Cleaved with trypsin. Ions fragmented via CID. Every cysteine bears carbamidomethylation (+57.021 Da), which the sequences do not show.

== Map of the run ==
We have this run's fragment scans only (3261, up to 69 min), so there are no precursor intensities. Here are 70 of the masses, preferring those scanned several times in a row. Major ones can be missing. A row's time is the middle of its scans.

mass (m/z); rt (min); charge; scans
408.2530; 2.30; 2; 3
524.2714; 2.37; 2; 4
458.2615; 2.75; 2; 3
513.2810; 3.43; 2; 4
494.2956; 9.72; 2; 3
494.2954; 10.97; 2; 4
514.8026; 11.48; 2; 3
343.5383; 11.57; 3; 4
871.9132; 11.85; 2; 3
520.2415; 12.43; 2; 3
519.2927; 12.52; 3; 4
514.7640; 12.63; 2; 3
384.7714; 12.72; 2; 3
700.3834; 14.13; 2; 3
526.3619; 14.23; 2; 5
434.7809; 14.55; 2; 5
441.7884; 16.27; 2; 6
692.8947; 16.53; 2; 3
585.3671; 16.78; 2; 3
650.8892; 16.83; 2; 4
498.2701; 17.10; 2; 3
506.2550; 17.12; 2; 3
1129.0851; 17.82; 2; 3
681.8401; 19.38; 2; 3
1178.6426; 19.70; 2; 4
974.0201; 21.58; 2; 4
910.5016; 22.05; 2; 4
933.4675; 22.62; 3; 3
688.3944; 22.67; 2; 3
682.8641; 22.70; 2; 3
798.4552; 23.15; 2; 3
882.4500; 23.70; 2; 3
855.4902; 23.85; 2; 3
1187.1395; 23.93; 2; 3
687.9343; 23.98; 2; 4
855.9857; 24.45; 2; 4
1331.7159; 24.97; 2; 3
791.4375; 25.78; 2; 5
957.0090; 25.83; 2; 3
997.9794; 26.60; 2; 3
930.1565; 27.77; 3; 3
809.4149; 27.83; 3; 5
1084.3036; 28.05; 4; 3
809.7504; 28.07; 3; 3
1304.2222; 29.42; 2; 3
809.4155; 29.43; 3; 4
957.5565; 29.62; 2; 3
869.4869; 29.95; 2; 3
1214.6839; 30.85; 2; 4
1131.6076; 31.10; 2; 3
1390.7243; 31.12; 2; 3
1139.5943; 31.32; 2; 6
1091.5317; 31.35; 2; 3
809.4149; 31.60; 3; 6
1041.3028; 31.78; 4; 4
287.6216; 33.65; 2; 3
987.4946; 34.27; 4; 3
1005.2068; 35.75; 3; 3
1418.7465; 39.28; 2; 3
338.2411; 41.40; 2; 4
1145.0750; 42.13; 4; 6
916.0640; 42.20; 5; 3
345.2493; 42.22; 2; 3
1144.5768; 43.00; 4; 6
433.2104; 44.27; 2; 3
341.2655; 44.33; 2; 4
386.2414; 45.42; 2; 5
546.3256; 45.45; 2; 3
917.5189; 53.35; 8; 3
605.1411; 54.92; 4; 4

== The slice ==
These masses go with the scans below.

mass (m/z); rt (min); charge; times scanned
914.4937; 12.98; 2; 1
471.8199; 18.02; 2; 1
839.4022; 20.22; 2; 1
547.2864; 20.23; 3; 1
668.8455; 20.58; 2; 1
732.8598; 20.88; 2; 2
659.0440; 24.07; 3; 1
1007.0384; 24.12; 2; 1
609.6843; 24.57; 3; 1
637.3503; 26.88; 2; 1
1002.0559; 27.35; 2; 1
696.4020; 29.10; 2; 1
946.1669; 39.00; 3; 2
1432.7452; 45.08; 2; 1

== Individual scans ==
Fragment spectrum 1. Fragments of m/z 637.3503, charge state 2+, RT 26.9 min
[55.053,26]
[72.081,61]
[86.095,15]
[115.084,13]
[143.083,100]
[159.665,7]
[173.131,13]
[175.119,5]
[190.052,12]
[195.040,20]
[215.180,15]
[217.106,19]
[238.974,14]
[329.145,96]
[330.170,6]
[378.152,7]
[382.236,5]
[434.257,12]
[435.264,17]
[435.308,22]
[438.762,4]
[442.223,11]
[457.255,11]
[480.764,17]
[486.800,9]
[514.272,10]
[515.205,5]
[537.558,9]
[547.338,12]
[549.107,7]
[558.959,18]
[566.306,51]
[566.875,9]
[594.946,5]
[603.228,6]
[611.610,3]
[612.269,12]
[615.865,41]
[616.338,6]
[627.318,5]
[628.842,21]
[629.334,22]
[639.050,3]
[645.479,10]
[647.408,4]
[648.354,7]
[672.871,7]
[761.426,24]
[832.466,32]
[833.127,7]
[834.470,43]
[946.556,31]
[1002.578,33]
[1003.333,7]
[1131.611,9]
Assignments:
175.119 y(1) +R
434.257 y(3) +MK
547.338 y(4) +I
761.426 y(6) +DV
832.466 y(7) +A
1002.578 y(9) +GL
1131.611 y(10) +E
566.306 y(10)++
143.083 b(1) +[+43.0058]-V
329.145 b(3) +EG
442.223 b(4) +L
628.842 p-NH3++
72.081 imm(V)
86.095 imm(L/I)
ID: [+43.0058]-VEGLADVIMKR, 90%

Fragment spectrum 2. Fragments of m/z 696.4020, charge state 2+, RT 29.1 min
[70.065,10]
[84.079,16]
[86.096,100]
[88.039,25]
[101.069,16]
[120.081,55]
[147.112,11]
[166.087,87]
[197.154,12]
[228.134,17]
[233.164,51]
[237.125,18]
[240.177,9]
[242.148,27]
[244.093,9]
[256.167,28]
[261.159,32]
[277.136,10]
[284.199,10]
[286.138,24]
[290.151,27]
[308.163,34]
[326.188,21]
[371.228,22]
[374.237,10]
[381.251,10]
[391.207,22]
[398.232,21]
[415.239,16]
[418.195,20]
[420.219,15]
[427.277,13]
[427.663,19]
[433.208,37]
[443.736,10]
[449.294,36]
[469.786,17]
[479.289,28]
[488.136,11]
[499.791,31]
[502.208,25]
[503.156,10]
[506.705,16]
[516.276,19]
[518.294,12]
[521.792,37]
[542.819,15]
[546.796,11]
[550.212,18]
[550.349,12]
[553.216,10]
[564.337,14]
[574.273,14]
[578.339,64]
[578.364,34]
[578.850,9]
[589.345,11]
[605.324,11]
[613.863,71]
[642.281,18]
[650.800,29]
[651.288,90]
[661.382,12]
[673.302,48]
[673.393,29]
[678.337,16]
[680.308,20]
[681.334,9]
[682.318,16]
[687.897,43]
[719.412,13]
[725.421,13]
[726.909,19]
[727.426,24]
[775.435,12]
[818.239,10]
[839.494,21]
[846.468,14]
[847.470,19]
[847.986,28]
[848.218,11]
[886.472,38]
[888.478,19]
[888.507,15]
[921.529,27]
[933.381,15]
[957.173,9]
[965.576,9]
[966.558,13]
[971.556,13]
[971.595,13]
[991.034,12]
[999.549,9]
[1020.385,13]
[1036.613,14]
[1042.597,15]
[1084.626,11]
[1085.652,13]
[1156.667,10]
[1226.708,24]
Assignments:
166.087 y(1) +F
237.125 y(2) +A
308.163 y(3) +A
261.159 b(2) +FL
433.208 b(4) +GD
775.435 b(7) +IKT
971.556 b(9) +PV
1084.626 b(10) +L
542.819 b(10)++
578.339 b(11)++ +A
1226.708 b(12) +A
613.863 b(12)++
290.151 y(3)-H2O
415.239 y(8)-NH3++
233.164 a(2)
687.897 p-NH3++
256.167 internal LAA
284.199 internal VLA
286.138 internal LGD
381.251 internal PVLA
70.065 imm(P)
84.079 imm(K-NH3)
86.096 imm(L/I)
88.039 imm(D)
120.081 imm(F)
ID: FLGDIKTPVLAAF, 99%

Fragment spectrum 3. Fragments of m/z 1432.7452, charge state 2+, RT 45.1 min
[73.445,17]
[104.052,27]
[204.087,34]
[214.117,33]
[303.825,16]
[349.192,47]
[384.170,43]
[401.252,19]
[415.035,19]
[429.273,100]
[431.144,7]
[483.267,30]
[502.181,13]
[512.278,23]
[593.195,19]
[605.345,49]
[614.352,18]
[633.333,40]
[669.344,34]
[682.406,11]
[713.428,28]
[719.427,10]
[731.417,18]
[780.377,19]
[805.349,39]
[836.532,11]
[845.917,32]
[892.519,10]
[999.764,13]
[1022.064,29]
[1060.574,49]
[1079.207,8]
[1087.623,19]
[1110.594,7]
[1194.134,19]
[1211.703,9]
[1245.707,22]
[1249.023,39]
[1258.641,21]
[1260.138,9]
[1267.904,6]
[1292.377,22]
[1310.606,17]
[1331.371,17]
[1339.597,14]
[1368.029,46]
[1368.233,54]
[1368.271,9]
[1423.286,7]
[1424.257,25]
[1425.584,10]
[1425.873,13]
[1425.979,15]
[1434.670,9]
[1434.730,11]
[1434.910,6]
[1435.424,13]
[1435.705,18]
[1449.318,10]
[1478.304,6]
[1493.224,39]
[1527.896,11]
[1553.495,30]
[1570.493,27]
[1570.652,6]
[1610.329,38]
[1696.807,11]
Assignments: none
ID: unidentified

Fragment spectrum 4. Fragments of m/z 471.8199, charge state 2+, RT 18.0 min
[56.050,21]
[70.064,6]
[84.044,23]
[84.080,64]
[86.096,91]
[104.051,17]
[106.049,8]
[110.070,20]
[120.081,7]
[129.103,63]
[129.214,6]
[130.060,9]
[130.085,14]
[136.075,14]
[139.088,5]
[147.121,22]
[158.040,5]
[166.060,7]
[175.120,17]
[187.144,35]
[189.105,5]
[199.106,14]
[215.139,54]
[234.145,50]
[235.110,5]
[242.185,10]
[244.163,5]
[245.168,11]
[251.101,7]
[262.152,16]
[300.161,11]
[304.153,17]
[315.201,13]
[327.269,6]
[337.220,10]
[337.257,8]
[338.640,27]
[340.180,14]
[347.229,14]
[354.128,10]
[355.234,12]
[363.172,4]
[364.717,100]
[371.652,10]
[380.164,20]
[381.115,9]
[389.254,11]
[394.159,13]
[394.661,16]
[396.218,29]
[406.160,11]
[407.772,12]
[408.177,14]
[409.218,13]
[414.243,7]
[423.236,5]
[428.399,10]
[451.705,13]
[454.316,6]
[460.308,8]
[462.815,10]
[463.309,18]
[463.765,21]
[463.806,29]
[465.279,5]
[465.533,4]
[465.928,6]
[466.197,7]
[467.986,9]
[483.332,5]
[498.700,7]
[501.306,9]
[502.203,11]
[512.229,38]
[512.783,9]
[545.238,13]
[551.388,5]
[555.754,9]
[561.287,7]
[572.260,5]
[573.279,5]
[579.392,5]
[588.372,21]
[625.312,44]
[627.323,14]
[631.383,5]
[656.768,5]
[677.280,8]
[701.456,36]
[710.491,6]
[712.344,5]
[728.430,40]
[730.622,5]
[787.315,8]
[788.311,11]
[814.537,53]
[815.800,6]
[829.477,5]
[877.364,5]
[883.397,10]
Assignments:
234.145 y(2) +SK
347.229 y(3) +L
460.308 y(4) +I
588.372 y(5) +Q
701.456 y(6) +L
814.537 y(7) +L
407.772 y(7)++
242.185 b(2) +KL
483.332 b(4) +LQ
129.103 y(1)-H2O
130.085 y(1)-NH3
337.257 b(3)-H2O
579.392 b(5)-NH3
462.815 p-H2O++
463.309 p-NH3++
355.234 internal LLQ
84.044 imm(Q-NH3)
84.080 imm(K-NH3)
86.096 imm(L/I)
ID: KLLQILSK, 90%

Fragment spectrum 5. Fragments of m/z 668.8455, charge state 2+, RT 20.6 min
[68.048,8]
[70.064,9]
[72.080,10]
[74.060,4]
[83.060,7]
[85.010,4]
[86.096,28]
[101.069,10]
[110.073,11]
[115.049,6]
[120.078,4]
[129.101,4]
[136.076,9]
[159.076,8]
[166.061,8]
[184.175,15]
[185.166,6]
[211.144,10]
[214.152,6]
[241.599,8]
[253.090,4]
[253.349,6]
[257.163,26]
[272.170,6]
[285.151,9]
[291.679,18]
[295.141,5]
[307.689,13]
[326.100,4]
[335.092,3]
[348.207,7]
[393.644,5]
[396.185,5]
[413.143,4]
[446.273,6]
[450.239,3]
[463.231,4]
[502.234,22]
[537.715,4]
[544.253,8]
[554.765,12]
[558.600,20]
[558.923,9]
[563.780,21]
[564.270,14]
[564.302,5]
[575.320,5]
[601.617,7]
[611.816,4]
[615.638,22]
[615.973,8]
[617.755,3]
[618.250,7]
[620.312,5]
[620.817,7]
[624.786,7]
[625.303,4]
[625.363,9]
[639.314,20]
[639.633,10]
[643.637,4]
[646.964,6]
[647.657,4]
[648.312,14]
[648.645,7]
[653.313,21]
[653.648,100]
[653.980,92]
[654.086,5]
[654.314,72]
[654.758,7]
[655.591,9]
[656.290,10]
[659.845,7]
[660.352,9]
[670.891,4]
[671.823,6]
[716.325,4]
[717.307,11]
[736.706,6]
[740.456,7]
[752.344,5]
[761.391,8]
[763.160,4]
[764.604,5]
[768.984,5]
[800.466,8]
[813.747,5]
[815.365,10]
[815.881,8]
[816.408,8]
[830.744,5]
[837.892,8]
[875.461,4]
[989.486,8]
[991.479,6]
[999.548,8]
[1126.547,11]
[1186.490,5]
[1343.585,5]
Assignments:
446.273 y(4)
575.320 y(5) +E
761.391 y(7) +AD
989.486 y(9) +DL
1126.547 y(10) +H
563.780 y(10)++
620.312 y(11)++ +I
211.144 b(2) +PI
348.207 b(3) +H
463.231 b(4) +D
554.765 y(10)-H2O++
611.816 y(11)-NH3++
659.845 p-H2O++
70.064 imm(P)
86.096 imm(L/I)
110.073 imm(H)
620.817 y(11)++ 13C
660.352 p-H2O++ 13C
ID: PIHDLADEAISR, 80%

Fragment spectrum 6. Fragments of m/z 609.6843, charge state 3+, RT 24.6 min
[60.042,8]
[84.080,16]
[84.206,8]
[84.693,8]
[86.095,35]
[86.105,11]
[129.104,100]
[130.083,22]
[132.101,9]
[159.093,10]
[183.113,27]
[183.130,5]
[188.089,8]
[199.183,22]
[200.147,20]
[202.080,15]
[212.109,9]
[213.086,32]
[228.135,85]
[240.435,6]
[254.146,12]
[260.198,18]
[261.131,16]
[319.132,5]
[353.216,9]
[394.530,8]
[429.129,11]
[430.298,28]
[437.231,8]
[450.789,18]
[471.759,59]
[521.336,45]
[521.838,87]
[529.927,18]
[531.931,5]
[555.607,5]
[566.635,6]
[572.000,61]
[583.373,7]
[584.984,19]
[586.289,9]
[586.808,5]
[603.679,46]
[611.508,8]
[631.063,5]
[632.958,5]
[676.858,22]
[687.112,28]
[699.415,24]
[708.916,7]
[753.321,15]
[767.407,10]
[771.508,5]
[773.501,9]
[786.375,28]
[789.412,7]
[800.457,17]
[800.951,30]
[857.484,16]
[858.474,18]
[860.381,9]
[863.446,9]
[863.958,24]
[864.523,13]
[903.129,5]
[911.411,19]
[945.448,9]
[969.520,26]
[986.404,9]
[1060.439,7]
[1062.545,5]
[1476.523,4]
Assignments:
260.198 y(2) +LK
430.298 y(4) +LG
771.508 y(7) +DLL
521.336 y(10)++ +AAK
800.457 y(14)++
857.484 y(15)++ +N
228.135 b(2) +LN
786.375 b(6)
586.289 b(10)++
129.104 y(1)-H2O
911.411 b(8)-NH3
603.679 p-H2O+++
84.080 imm(K-NH3)
86.095 imm(L/I)
159.093 imm(W)
800.951 y(14)++ 13C
ID: LNWKEDAAKDLLLGLK, 90%

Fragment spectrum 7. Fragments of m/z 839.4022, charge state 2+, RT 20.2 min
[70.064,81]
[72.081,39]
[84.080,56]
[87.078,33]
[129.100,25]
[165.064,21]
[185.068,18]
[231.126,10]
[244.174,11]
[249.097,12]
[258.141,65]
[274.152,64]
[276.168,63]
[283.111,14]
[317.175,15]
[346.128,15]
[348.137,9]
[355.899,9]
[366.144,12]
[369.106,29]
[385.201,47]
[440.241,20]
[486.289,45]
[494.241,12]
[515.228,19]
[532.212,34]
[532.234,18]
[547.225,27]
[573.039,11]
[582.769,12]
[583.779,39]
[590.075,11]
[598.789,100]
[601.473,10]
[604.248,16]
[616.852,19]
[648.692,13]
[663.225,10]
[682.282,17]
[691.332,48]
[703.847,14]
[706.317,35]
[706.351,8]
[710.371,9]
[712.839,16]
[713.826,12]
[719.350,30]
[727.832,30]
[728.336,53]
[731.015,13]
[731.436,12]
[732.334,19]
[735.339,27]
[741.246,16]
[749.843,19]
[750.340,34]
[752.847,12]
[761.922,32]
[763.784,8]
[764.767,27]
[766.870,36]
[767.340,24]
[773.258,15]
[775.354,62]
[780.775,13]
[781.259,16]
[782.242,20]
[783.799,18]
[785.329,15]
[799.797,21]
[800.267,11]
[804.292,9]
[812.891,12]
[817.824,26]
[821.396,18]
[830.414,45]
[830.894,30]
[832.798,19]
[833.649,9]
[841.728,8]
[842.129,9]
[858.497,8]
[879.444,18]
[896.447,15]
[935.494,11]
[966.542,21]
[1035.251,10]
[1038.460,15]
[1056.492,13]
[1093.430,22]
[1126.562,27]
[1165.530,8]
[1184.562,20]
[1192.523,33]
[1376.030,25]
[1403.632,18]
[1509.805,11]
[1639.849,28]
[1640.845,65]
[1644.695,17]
Assignments: none
ID: not identified

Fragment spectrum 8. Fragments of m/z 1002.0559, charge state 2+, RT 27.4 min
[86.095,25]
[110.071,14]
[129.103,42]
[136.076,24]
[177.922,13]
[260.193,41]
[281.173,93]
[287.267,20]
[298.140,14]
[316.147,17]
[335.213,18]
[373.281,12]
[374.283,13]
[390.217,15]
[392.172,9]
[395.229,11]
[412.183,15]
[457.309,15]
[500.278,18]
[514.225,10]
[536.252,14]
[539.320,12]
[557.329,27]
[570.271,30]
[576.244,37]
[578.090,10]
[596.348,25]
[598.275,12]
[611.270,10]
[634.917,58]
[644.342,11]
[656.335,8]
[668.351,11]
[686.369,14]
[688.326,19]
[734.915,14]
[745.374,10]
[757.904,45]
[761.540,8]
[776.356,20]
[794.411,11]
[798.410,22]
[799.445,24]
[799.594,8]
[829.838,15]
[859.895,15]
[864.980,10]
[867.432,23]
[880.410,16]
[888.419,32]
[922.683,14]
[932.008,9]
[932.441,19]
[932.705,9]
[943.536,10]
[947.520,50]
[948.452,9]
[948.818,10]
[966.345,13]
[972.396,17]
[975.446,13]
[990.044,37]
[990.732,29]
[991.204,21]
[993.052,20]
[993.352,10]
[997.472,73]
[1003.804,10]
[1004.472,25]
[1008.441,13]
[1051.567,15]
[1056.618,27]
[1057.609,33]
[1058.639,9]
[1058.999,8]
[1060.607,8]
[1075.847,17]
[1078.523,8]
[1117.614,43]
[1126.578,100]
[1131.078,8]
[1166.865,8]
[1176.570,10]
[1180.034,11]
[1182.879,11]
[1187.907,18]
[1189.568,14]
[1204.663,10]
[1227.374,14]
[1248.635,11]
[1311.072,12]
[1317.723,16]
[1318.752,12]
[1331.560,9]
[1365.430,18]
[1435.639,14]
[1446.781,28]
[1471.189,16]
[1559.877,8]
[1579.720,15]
Assignments:
260.193 y(2) +LK
373.281 y(3) +L
947.520 y(8)
1060.607 y(9) +L
1117.614 y(10) +G
1204.663 y(11) +S
1317.723 y(12) +I
1446.781 y(13) +E
1559.877 y(14) +L
316.147 b(3) +[+27.9949]-LSS
557.329 b(5) +KL
686.369 b(6) +E
799.445 b(7) +I
129.103 y(1)-H2O
298.140 b(3)-H2O
539.320 b(5)-H2O
668.351 b(6)-H2O
993.052 p-H2O++
412.183 internal PENA
688.326 internal PENAYL
86.095 imm(L/I)
136.076 imm(Y)
ID: [+27.9949]-LSSKLEISGLPENAYLLK, 85%

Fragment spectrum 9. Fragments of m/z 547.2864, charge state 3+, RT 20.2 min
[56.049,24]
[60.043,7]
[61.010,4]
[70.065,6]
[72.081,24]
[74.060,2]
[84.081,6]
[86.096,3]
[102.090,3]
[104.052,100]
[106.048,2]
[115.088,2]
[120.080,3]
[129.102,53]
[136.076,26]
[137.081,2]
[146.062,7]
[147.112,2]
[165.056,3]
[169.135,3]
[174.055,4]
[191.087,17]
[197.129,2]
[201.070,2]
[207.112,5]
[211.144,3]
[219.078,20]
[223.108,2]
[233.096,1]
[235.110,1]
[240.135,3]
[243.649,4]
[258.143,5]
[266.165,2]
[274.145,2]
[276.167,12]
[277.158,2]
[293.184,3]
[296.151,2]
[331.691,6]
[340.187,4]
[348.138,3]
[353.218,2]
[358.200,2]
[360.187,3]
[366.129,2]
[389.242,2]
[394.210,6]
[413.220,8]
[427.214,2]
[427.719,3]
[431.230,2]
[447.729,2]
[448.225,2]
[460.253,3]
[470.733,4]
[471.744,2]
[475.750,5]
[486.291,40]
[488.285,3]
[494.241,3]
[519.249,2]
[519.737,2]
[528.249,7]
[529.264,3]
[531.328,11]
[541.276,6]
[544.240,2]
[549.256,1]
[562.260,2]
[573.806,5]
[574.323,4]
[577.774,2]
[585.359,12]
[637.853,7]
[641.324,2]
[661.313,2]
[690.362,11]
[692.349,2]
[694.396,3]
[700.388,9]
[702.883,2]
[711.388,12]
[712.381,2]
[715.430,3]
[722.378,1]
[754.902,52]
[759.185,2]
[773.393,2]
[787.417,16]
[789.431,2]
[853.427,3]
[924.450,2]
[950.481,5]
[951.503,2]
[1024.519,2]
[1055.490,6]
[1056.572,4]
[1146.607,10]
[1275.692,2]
Assignments:
147.112 y(1) +K
74.060 y(1)++
389.242 y(3) +IE
486.291 y(4) +P
243.649 y(4)++
585.359 y(5) +V
293.184 y(5)++
700.388 y(6) +D
787.417 y(7) +S
394.210 y(7)++
950.481 y(8) +Y
475.750 y(8)++
1146.607 y(10) +PV
573.806 y(10)++
637.853 y(11)++ +K
711.388 y(12)++ +F
754.902 y(13)++ +S
219.078 b(2) +MS
494.241 b(4) +FK
296.151 b(5)++ +P
690.362 b(6) +V
853.427 b(7) +Y
427.214 b(7)++
470.733 b(8)++ +S
1055.490 b(9) +D
528.249 b(9)++
577.774 b(10)++ +V
129.102 y(1)-H2O
258.143 y(2)-H2O
201.070 b(2)-H2O
348.138 b(3)-H2O
519.737 b(9)-NH3++
191.087 a(2)
541.276 p-H2O+++
169.135 internal PV-CO
197.129 internal PV
211.144 internal PI
340.187 internal PIE
366.129 internal YSD
460.253 internal SFKP
488.285 internal KPVY
661.313 internal PVYSDV
60.043 imm(S)
70.065 imm(P)
72.081 imm(V)
84.081 imm(K-NH3)
86.096 imm(L/I)
104.052 imm(M)
120.080 imm(F)
136.076 imm(Y)
137.081 imm(Y) 13C
ID: MSFKPVYSDVPIEK, 99%

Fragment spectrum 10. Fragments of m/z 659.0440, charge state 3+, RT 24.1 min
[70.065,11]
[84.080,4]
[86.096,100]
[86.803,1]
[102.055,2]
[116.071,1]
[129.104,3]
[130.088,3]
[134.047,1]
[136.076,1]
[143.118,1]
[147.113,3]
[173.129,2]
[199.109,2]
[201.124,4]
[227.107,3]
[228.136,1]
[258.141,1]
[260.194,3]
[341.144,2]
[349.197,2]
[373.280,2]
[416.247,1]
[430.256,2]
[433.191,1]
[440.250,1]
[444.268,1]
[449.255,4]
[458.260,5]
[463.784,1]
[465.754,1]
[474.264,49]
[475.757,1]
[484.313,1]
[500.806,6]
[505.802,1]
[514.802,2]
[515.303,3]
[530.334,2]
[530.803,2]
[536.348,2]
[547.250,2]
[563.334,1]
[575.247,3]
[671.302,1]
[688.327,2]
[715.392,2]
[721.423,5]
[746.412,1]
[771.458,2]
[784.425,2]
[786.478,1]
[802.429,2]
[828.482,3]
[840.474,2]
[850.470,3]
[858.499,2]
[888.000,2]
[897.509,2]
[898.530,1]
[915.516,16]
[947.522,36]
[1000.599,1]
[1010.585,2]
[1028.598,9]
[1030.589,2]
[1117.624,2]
Relative to scan 8, the neutral mass is about 27.99 Da lighter. The peaks in common include scan 8's y(2), y(3), y(8) and y(10). Moved by the same mass: that scan's b(7) to 771.458.
Assignments:
147.113 y(1) +K
260.194 y(2) +L
373.280 y(3) +L
536.348 y(4) +Y
721.423 y(6) +NA
850.470 y(7) +E
947.522 y(8) +P
474.264 y(8)++
530.803 y(9)++ +L
1117.624 y(10) +G
888.000 y(16)++
201.124 b(2) +LS
416.247 b(4) +SK
771.458 b(7) +LEI
858.499 b(8) +S
915.516 b(9) +G
458.260 b(9)++
1028.598 b(10) +L
514.802 b(10)++
563.334 b(11)++ +P
129.104 y(1)-H2O
130.088 y(1)-NH3
465.754 y(8)-NH3++
715.392 y(13)-NH3++
840.474 b(8)-H2O
897.509 b(9)-H2O
449.255 b(9)-H2O++
1010.585 b(10)-H2O
505.802 b(10)-H2O++
173.129 a(2)
1000.599 a(10)
341.144 internal PEN
484.313 internal KLEI
575.247 internal PENAY
688.327 internal PENAYL
70.065 imm(P)
84.080 imm(K-NH3)
86.096 imm(L/I)
102.055 imm(E)
136.076 imm(Y)
ID: LSSKLEISGLPENAYLLK, 99%

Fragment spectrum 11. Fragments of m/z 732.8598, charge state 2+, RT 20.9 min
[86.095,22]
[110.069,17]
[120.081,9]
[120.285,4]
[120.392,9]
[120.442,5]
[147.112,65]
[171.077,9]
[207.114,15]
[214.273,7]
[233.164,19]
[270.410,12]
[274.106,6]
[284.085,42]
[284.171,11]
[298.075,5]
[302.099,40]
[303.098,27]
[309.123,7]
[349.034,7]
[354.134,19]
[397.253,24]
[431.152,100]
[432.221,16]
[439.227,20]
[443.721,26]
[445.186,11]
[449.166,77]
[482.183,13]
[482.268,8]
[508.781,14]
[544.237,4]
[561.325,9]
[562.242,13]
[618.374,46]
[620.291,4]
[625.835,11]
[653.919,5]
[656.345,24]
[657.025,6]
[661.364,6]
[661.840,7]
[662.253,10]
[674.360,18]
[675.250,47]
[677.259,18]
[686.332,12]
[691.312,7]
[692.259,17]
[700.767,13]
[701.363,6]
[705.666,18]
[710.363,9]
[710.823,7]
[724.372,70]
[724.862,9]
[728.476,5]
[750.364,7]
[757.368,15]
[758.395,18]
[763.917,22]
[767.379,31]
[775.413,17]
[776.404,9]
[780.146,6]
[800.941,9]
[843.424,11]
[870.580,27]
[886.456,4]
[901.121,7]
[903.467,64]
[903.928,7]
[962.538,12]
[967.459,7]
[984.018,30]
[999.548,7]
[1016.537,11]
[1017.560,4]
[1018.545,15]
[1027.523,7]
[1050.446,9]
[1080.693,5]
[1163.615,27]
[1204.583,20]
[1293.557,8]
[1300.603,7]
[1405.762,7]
Assignments:
147.112 y(1) +K
284.171 y(2) +H
397.253 y(3) +L
661.364 y(5) +TY
775.413 y(6) +N
903.467 y(7) +Q
1016.537 y(8) +I
508.781 y(8)++
1163.615 y(9) +F
625.835 y(10)++ +S
302.099 b(3) +[+27.9949]-DAS
449.166 b(4) +F
562.242 b(5) +I
758.395 y(6)-NH3
443.721 y(7)-NH3++
284.085 b(3)-H2O
431.152 b(4)-H2O
544.237 b(5)-H2O
1050.446 b(9)-H2O
1300.603 b(11)-H2O
274.106 a(3)
86.095 imm(L/I)
110.069 imm(H)
120.081 imm(F)
ID: [+27.9949]-DASFIQNTYLHK, 90%

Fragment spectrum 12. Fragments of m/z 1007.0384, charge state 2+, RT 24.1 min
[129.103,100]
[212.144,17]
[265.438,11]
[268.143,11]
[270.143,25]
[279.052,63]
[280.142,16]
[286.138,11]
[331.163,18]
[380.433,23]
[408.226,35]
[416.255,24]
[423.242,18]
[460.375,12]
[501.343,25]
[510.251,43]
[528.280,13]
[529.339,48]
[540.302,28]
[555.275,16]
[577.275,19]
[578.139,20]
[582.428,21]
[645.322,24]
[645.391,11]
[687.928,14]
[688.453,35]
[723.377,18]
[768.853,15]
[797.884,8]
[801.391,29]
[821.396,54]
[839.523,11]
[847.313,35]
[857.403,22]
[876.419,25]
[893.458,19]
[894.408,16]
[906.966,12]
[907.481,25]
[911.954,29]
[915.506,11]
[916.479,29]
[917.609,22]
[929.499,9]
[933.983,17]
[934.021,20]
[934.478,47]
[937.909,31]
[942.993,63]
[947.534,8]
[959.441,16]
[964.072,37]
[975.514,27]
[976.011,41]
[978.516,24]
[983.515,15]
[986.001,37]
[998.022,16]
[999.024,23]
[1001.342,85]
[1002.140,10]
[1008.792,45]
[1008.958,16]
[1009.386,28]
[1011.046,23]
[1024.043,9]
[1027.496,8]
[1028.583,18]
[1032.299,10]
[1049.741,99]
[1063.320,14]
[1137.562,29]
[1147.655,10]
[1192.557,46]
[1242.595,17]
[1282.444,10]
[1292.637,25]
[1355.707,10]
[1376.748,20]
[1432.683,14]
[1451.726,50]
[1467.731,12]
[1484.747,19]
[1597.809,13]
Assignments:
1242.595 y(11)
1355.707 y(12) +I
1484.747 y(13) +E
1597.809 y(14) +L
906.966 y(16)++ +SK
416.255 b(4)
529.339 b(5) +L
915.506 b(9)
1028.583 b(10) +L
1292.637 b(12) +PE[+37.9559]
933.983 b(17)++
1137.562 y(10)-H2O
1467.731 y(13)-NH3
270.143 b(3)-H2O
998.022 p-H2O++
ID: LSSKLEISGLPENAYLLK with a potassium ion in place of a proton (+37.956 Da) (unlocalised), 40%

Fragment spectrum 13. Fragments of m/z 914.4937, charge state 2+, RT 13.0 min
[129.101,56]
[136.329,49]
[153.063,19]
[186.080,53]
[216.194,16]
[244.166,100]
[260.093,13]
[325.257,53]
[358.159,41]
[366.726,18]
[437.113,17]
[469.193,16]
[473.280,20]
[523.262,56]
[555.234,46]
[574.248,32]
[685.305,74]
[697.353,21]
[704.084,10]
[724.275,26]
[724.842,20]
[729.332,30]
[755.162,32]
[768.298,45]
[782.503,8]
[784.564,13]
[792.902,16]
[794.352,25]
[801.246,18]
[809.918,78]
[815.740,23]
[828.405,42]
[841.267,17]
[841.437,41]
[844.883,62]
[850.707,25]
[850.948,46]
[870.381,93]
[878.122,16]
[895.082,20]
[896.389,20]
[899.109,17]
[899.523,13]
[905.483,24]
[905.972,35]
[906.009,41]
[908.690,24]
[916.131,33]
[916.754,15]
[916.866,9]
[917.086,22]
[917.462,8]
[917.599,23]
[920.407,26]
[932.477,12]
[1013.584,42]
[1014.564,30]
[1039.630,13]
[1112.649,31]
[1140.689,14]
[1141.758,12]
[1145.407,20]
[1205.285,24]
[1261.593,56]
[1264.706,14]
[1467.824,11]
Assignments:
244.166 y(2) +PK
782.503 y(7)
1039.630 y(9) +EK
1140.689 y(10) +T
1261.593 b(11)
792.902 b(14)++ +PIL
841.437 b(15)++ +P
129.101 y(1)-H2O
555.234 b(5)-H2O
905.483 p-H2O++
905.972 p-NH3++
ID: NTEEVDTEKKSPILPK, 90%

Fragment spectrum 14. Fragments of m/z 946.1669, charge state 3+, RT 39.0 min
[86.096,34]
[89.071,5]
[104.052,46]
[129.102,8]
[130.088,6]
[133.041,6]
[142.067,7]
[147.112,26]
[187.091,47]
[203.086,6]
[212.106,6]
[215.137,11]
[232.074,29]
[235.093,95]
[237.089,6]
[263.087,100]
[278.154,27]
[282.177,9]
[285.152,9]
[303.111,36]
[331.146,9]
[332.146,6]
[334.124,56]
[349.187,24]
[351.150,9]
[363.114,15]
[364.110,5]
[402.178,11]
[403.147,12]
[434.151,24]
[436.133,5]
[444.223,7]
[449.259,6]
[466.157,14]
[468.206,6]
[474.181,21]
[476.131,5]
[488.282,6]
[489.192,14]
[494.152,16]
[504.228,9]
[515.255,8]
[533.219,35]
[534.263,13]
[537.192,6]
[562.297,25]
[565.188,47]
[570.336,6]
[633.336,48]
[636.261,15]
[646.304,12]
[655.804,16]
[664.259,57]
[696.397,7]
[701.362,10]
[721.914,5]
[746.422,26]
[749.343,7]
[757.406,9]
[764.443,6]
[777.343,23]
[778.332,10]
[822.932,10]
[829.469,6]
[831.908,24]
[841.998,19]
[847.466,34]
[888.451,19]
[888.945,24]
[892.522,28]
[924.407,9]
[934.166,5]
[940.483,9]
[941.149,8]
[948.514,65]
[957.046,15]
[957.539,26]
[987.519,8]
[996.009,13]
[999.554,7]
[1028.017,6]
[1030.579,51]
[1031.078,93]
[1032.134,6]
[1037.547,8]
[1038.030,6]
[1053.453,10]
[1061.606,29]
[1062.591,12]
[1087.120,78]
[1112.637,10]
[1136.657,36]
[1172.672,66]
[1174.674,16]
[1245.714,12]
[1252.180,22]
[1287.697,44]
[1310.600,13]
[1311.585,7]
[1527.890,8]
Assignments:
147.112 y(1) +K
278.154 y(2) +M
349.187 y(3) +A
562.297 y(5) +NV
633.336 y(6) +A
746.422 y(7) +I
847.466 y(8) +T
948.514 y(9) +T
1061.606 y(10) +I
1174.674 y(11) +L
1245.714 y(12) +A
841.998 y(16)++
892.522 y(17)++ +T
957.046 y(18)++ +E
1030.579 y(19)++ +F
1087.120 y(20)++ +I
1136.657 y(21)++ +V
1252.180 y(23)++ +CA
1287.697 y(24)++ +A
263.087 b(2) +MM
334.124 b(3) +A
494.152 b(4) +C
565.188 b(5) +A
664.259 b(6) +V
777.343 b(7) +I
924.407 b(8) +F
1053.453 b(9) +E
1310.600 b(11) +TR
655.804 b(11)++
831.908 b(15)++
888.451 b(16)++ +L
129.102 y(1)-H2O
130.088 y(1)-NH3
235.093 a(2)
466.157 a(4)
537.192 a(5)
636.261 a(6)
749.343 a(7)
940.483 p-NH3+++
203.086 internal MA
215.137 internal IT
232.074 internal AC
285.152 internal ANV
303.111 internal ACA
363.114 internal MAC
402.178 internal ACAV
434.151 internal MACA
444.223 internal CAVI
534.263 internal FETR
86.096 imm(L/I)
104.052 imm(M)
133.041 imm(C(cam))
957.539 y(18)++ 13C
1031.078 y(19)++ 13C
ID: MMACAVIFETRPALALITTIANVAMK, 99%

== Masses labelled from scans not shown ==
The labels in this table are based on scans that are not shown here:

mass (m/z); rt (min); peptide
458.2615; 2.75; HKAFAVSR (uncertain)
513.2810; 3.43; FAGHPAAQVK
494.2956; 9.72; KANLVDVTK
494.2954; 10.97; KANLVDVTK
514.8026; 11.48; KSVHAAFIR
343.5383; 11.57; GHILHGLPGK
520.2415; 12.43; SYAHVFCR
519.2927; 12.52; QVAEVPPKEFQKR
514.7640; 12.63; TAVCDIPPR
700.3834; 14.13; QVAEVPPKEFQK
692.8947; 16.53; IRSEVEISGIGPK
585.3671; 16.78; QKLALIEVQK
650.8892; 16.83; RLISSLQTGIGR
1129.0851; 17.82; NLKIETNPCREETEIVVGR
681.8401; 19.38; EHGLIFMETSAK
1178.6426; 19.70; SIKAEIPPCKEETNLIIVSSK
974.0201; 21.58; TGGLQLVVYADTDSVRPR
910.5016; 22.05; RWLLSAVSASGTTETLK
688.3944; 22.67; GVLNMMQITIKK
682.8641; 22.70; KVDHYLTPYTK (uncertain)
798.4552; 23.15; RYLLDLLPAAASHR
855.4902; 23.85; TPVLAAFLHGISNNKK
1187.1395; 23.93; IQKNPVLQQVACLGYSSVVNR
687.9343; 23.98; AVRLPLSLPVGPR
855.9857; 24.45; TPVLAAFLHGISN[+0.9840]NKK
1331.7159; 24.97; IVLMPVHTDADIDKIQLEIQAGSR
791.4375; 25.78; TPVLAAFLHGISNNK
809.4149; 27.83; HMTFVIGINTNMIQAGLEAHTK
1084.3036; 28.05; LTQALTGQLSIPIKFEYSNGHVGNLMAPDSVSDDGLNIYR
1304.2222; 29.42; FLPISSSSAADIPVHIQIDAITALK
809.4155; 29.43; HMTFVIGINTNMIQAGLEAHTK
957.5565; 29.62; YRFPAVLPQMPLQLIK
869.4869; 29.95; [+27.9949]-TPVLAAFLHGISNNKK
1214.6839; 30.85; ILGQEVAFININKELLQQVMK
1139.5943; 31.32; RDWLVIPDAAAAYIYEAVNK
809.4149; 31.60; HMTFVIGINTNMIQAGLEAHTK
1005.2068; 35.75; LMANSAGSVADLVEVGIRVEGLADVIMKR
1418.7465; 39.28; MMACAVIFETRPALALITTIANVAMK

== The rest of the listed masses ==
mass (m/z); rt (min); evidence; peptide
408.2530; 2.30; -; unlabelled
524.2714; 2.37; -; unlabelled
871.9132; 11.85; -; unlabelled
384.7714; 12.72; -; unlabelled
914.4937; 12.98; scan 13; NTEEVDTEKKSPILPK
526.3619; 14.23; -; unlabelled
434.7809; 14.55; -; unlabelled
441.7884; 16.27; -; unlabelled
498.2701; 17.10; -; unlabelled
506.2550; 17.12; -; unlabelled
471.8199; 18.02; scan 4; KLLQILSK
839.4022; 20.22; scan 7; unlabelled
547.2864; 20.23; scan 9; MSFKPVYSDVPIEK
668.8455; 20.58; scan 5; PIHDLADEAISR (uncertain)
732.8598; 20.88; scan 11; [+27.9949]-DASFIQNTYLHK
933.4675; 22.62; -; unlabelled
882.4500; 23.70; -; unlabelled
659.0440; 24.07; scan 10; LSSKLEISGLPENAYLLK
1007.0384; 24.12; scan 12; LSSKLEISGLPENAYLLK, carrying a potassium ion in place of a proton (+37.956 Da) at an undetermined site (only a guess)
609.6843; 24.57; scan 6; LNWKEDAAKDLLLGLK
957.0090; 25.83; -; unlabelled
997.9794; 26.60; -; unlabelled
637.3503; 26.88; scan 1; [+43.0058]-VEGLADVIMKR
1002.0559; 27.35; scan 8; [+27.9949]-LSSKLEISGLPENAYLLK
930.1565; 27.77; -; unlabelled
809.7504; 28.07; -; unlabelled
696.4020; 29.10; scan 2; FLGDIKTPVLAAF
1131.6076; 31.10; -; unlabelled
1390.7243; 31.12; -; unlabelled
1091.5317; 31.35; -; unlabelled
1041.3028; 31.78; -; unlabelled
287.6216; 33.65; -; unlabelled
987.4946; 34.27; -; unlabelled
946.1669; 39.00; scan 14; MMACAVIFETRPALALITTIANVAMK
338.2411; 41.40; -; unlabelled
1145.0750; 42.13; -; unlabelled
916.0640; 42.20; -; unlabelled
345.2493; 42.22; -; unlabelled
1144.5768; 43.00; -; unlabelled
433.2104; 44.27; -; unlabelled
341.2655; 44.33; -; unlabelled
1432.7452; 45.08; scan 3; unlabelled
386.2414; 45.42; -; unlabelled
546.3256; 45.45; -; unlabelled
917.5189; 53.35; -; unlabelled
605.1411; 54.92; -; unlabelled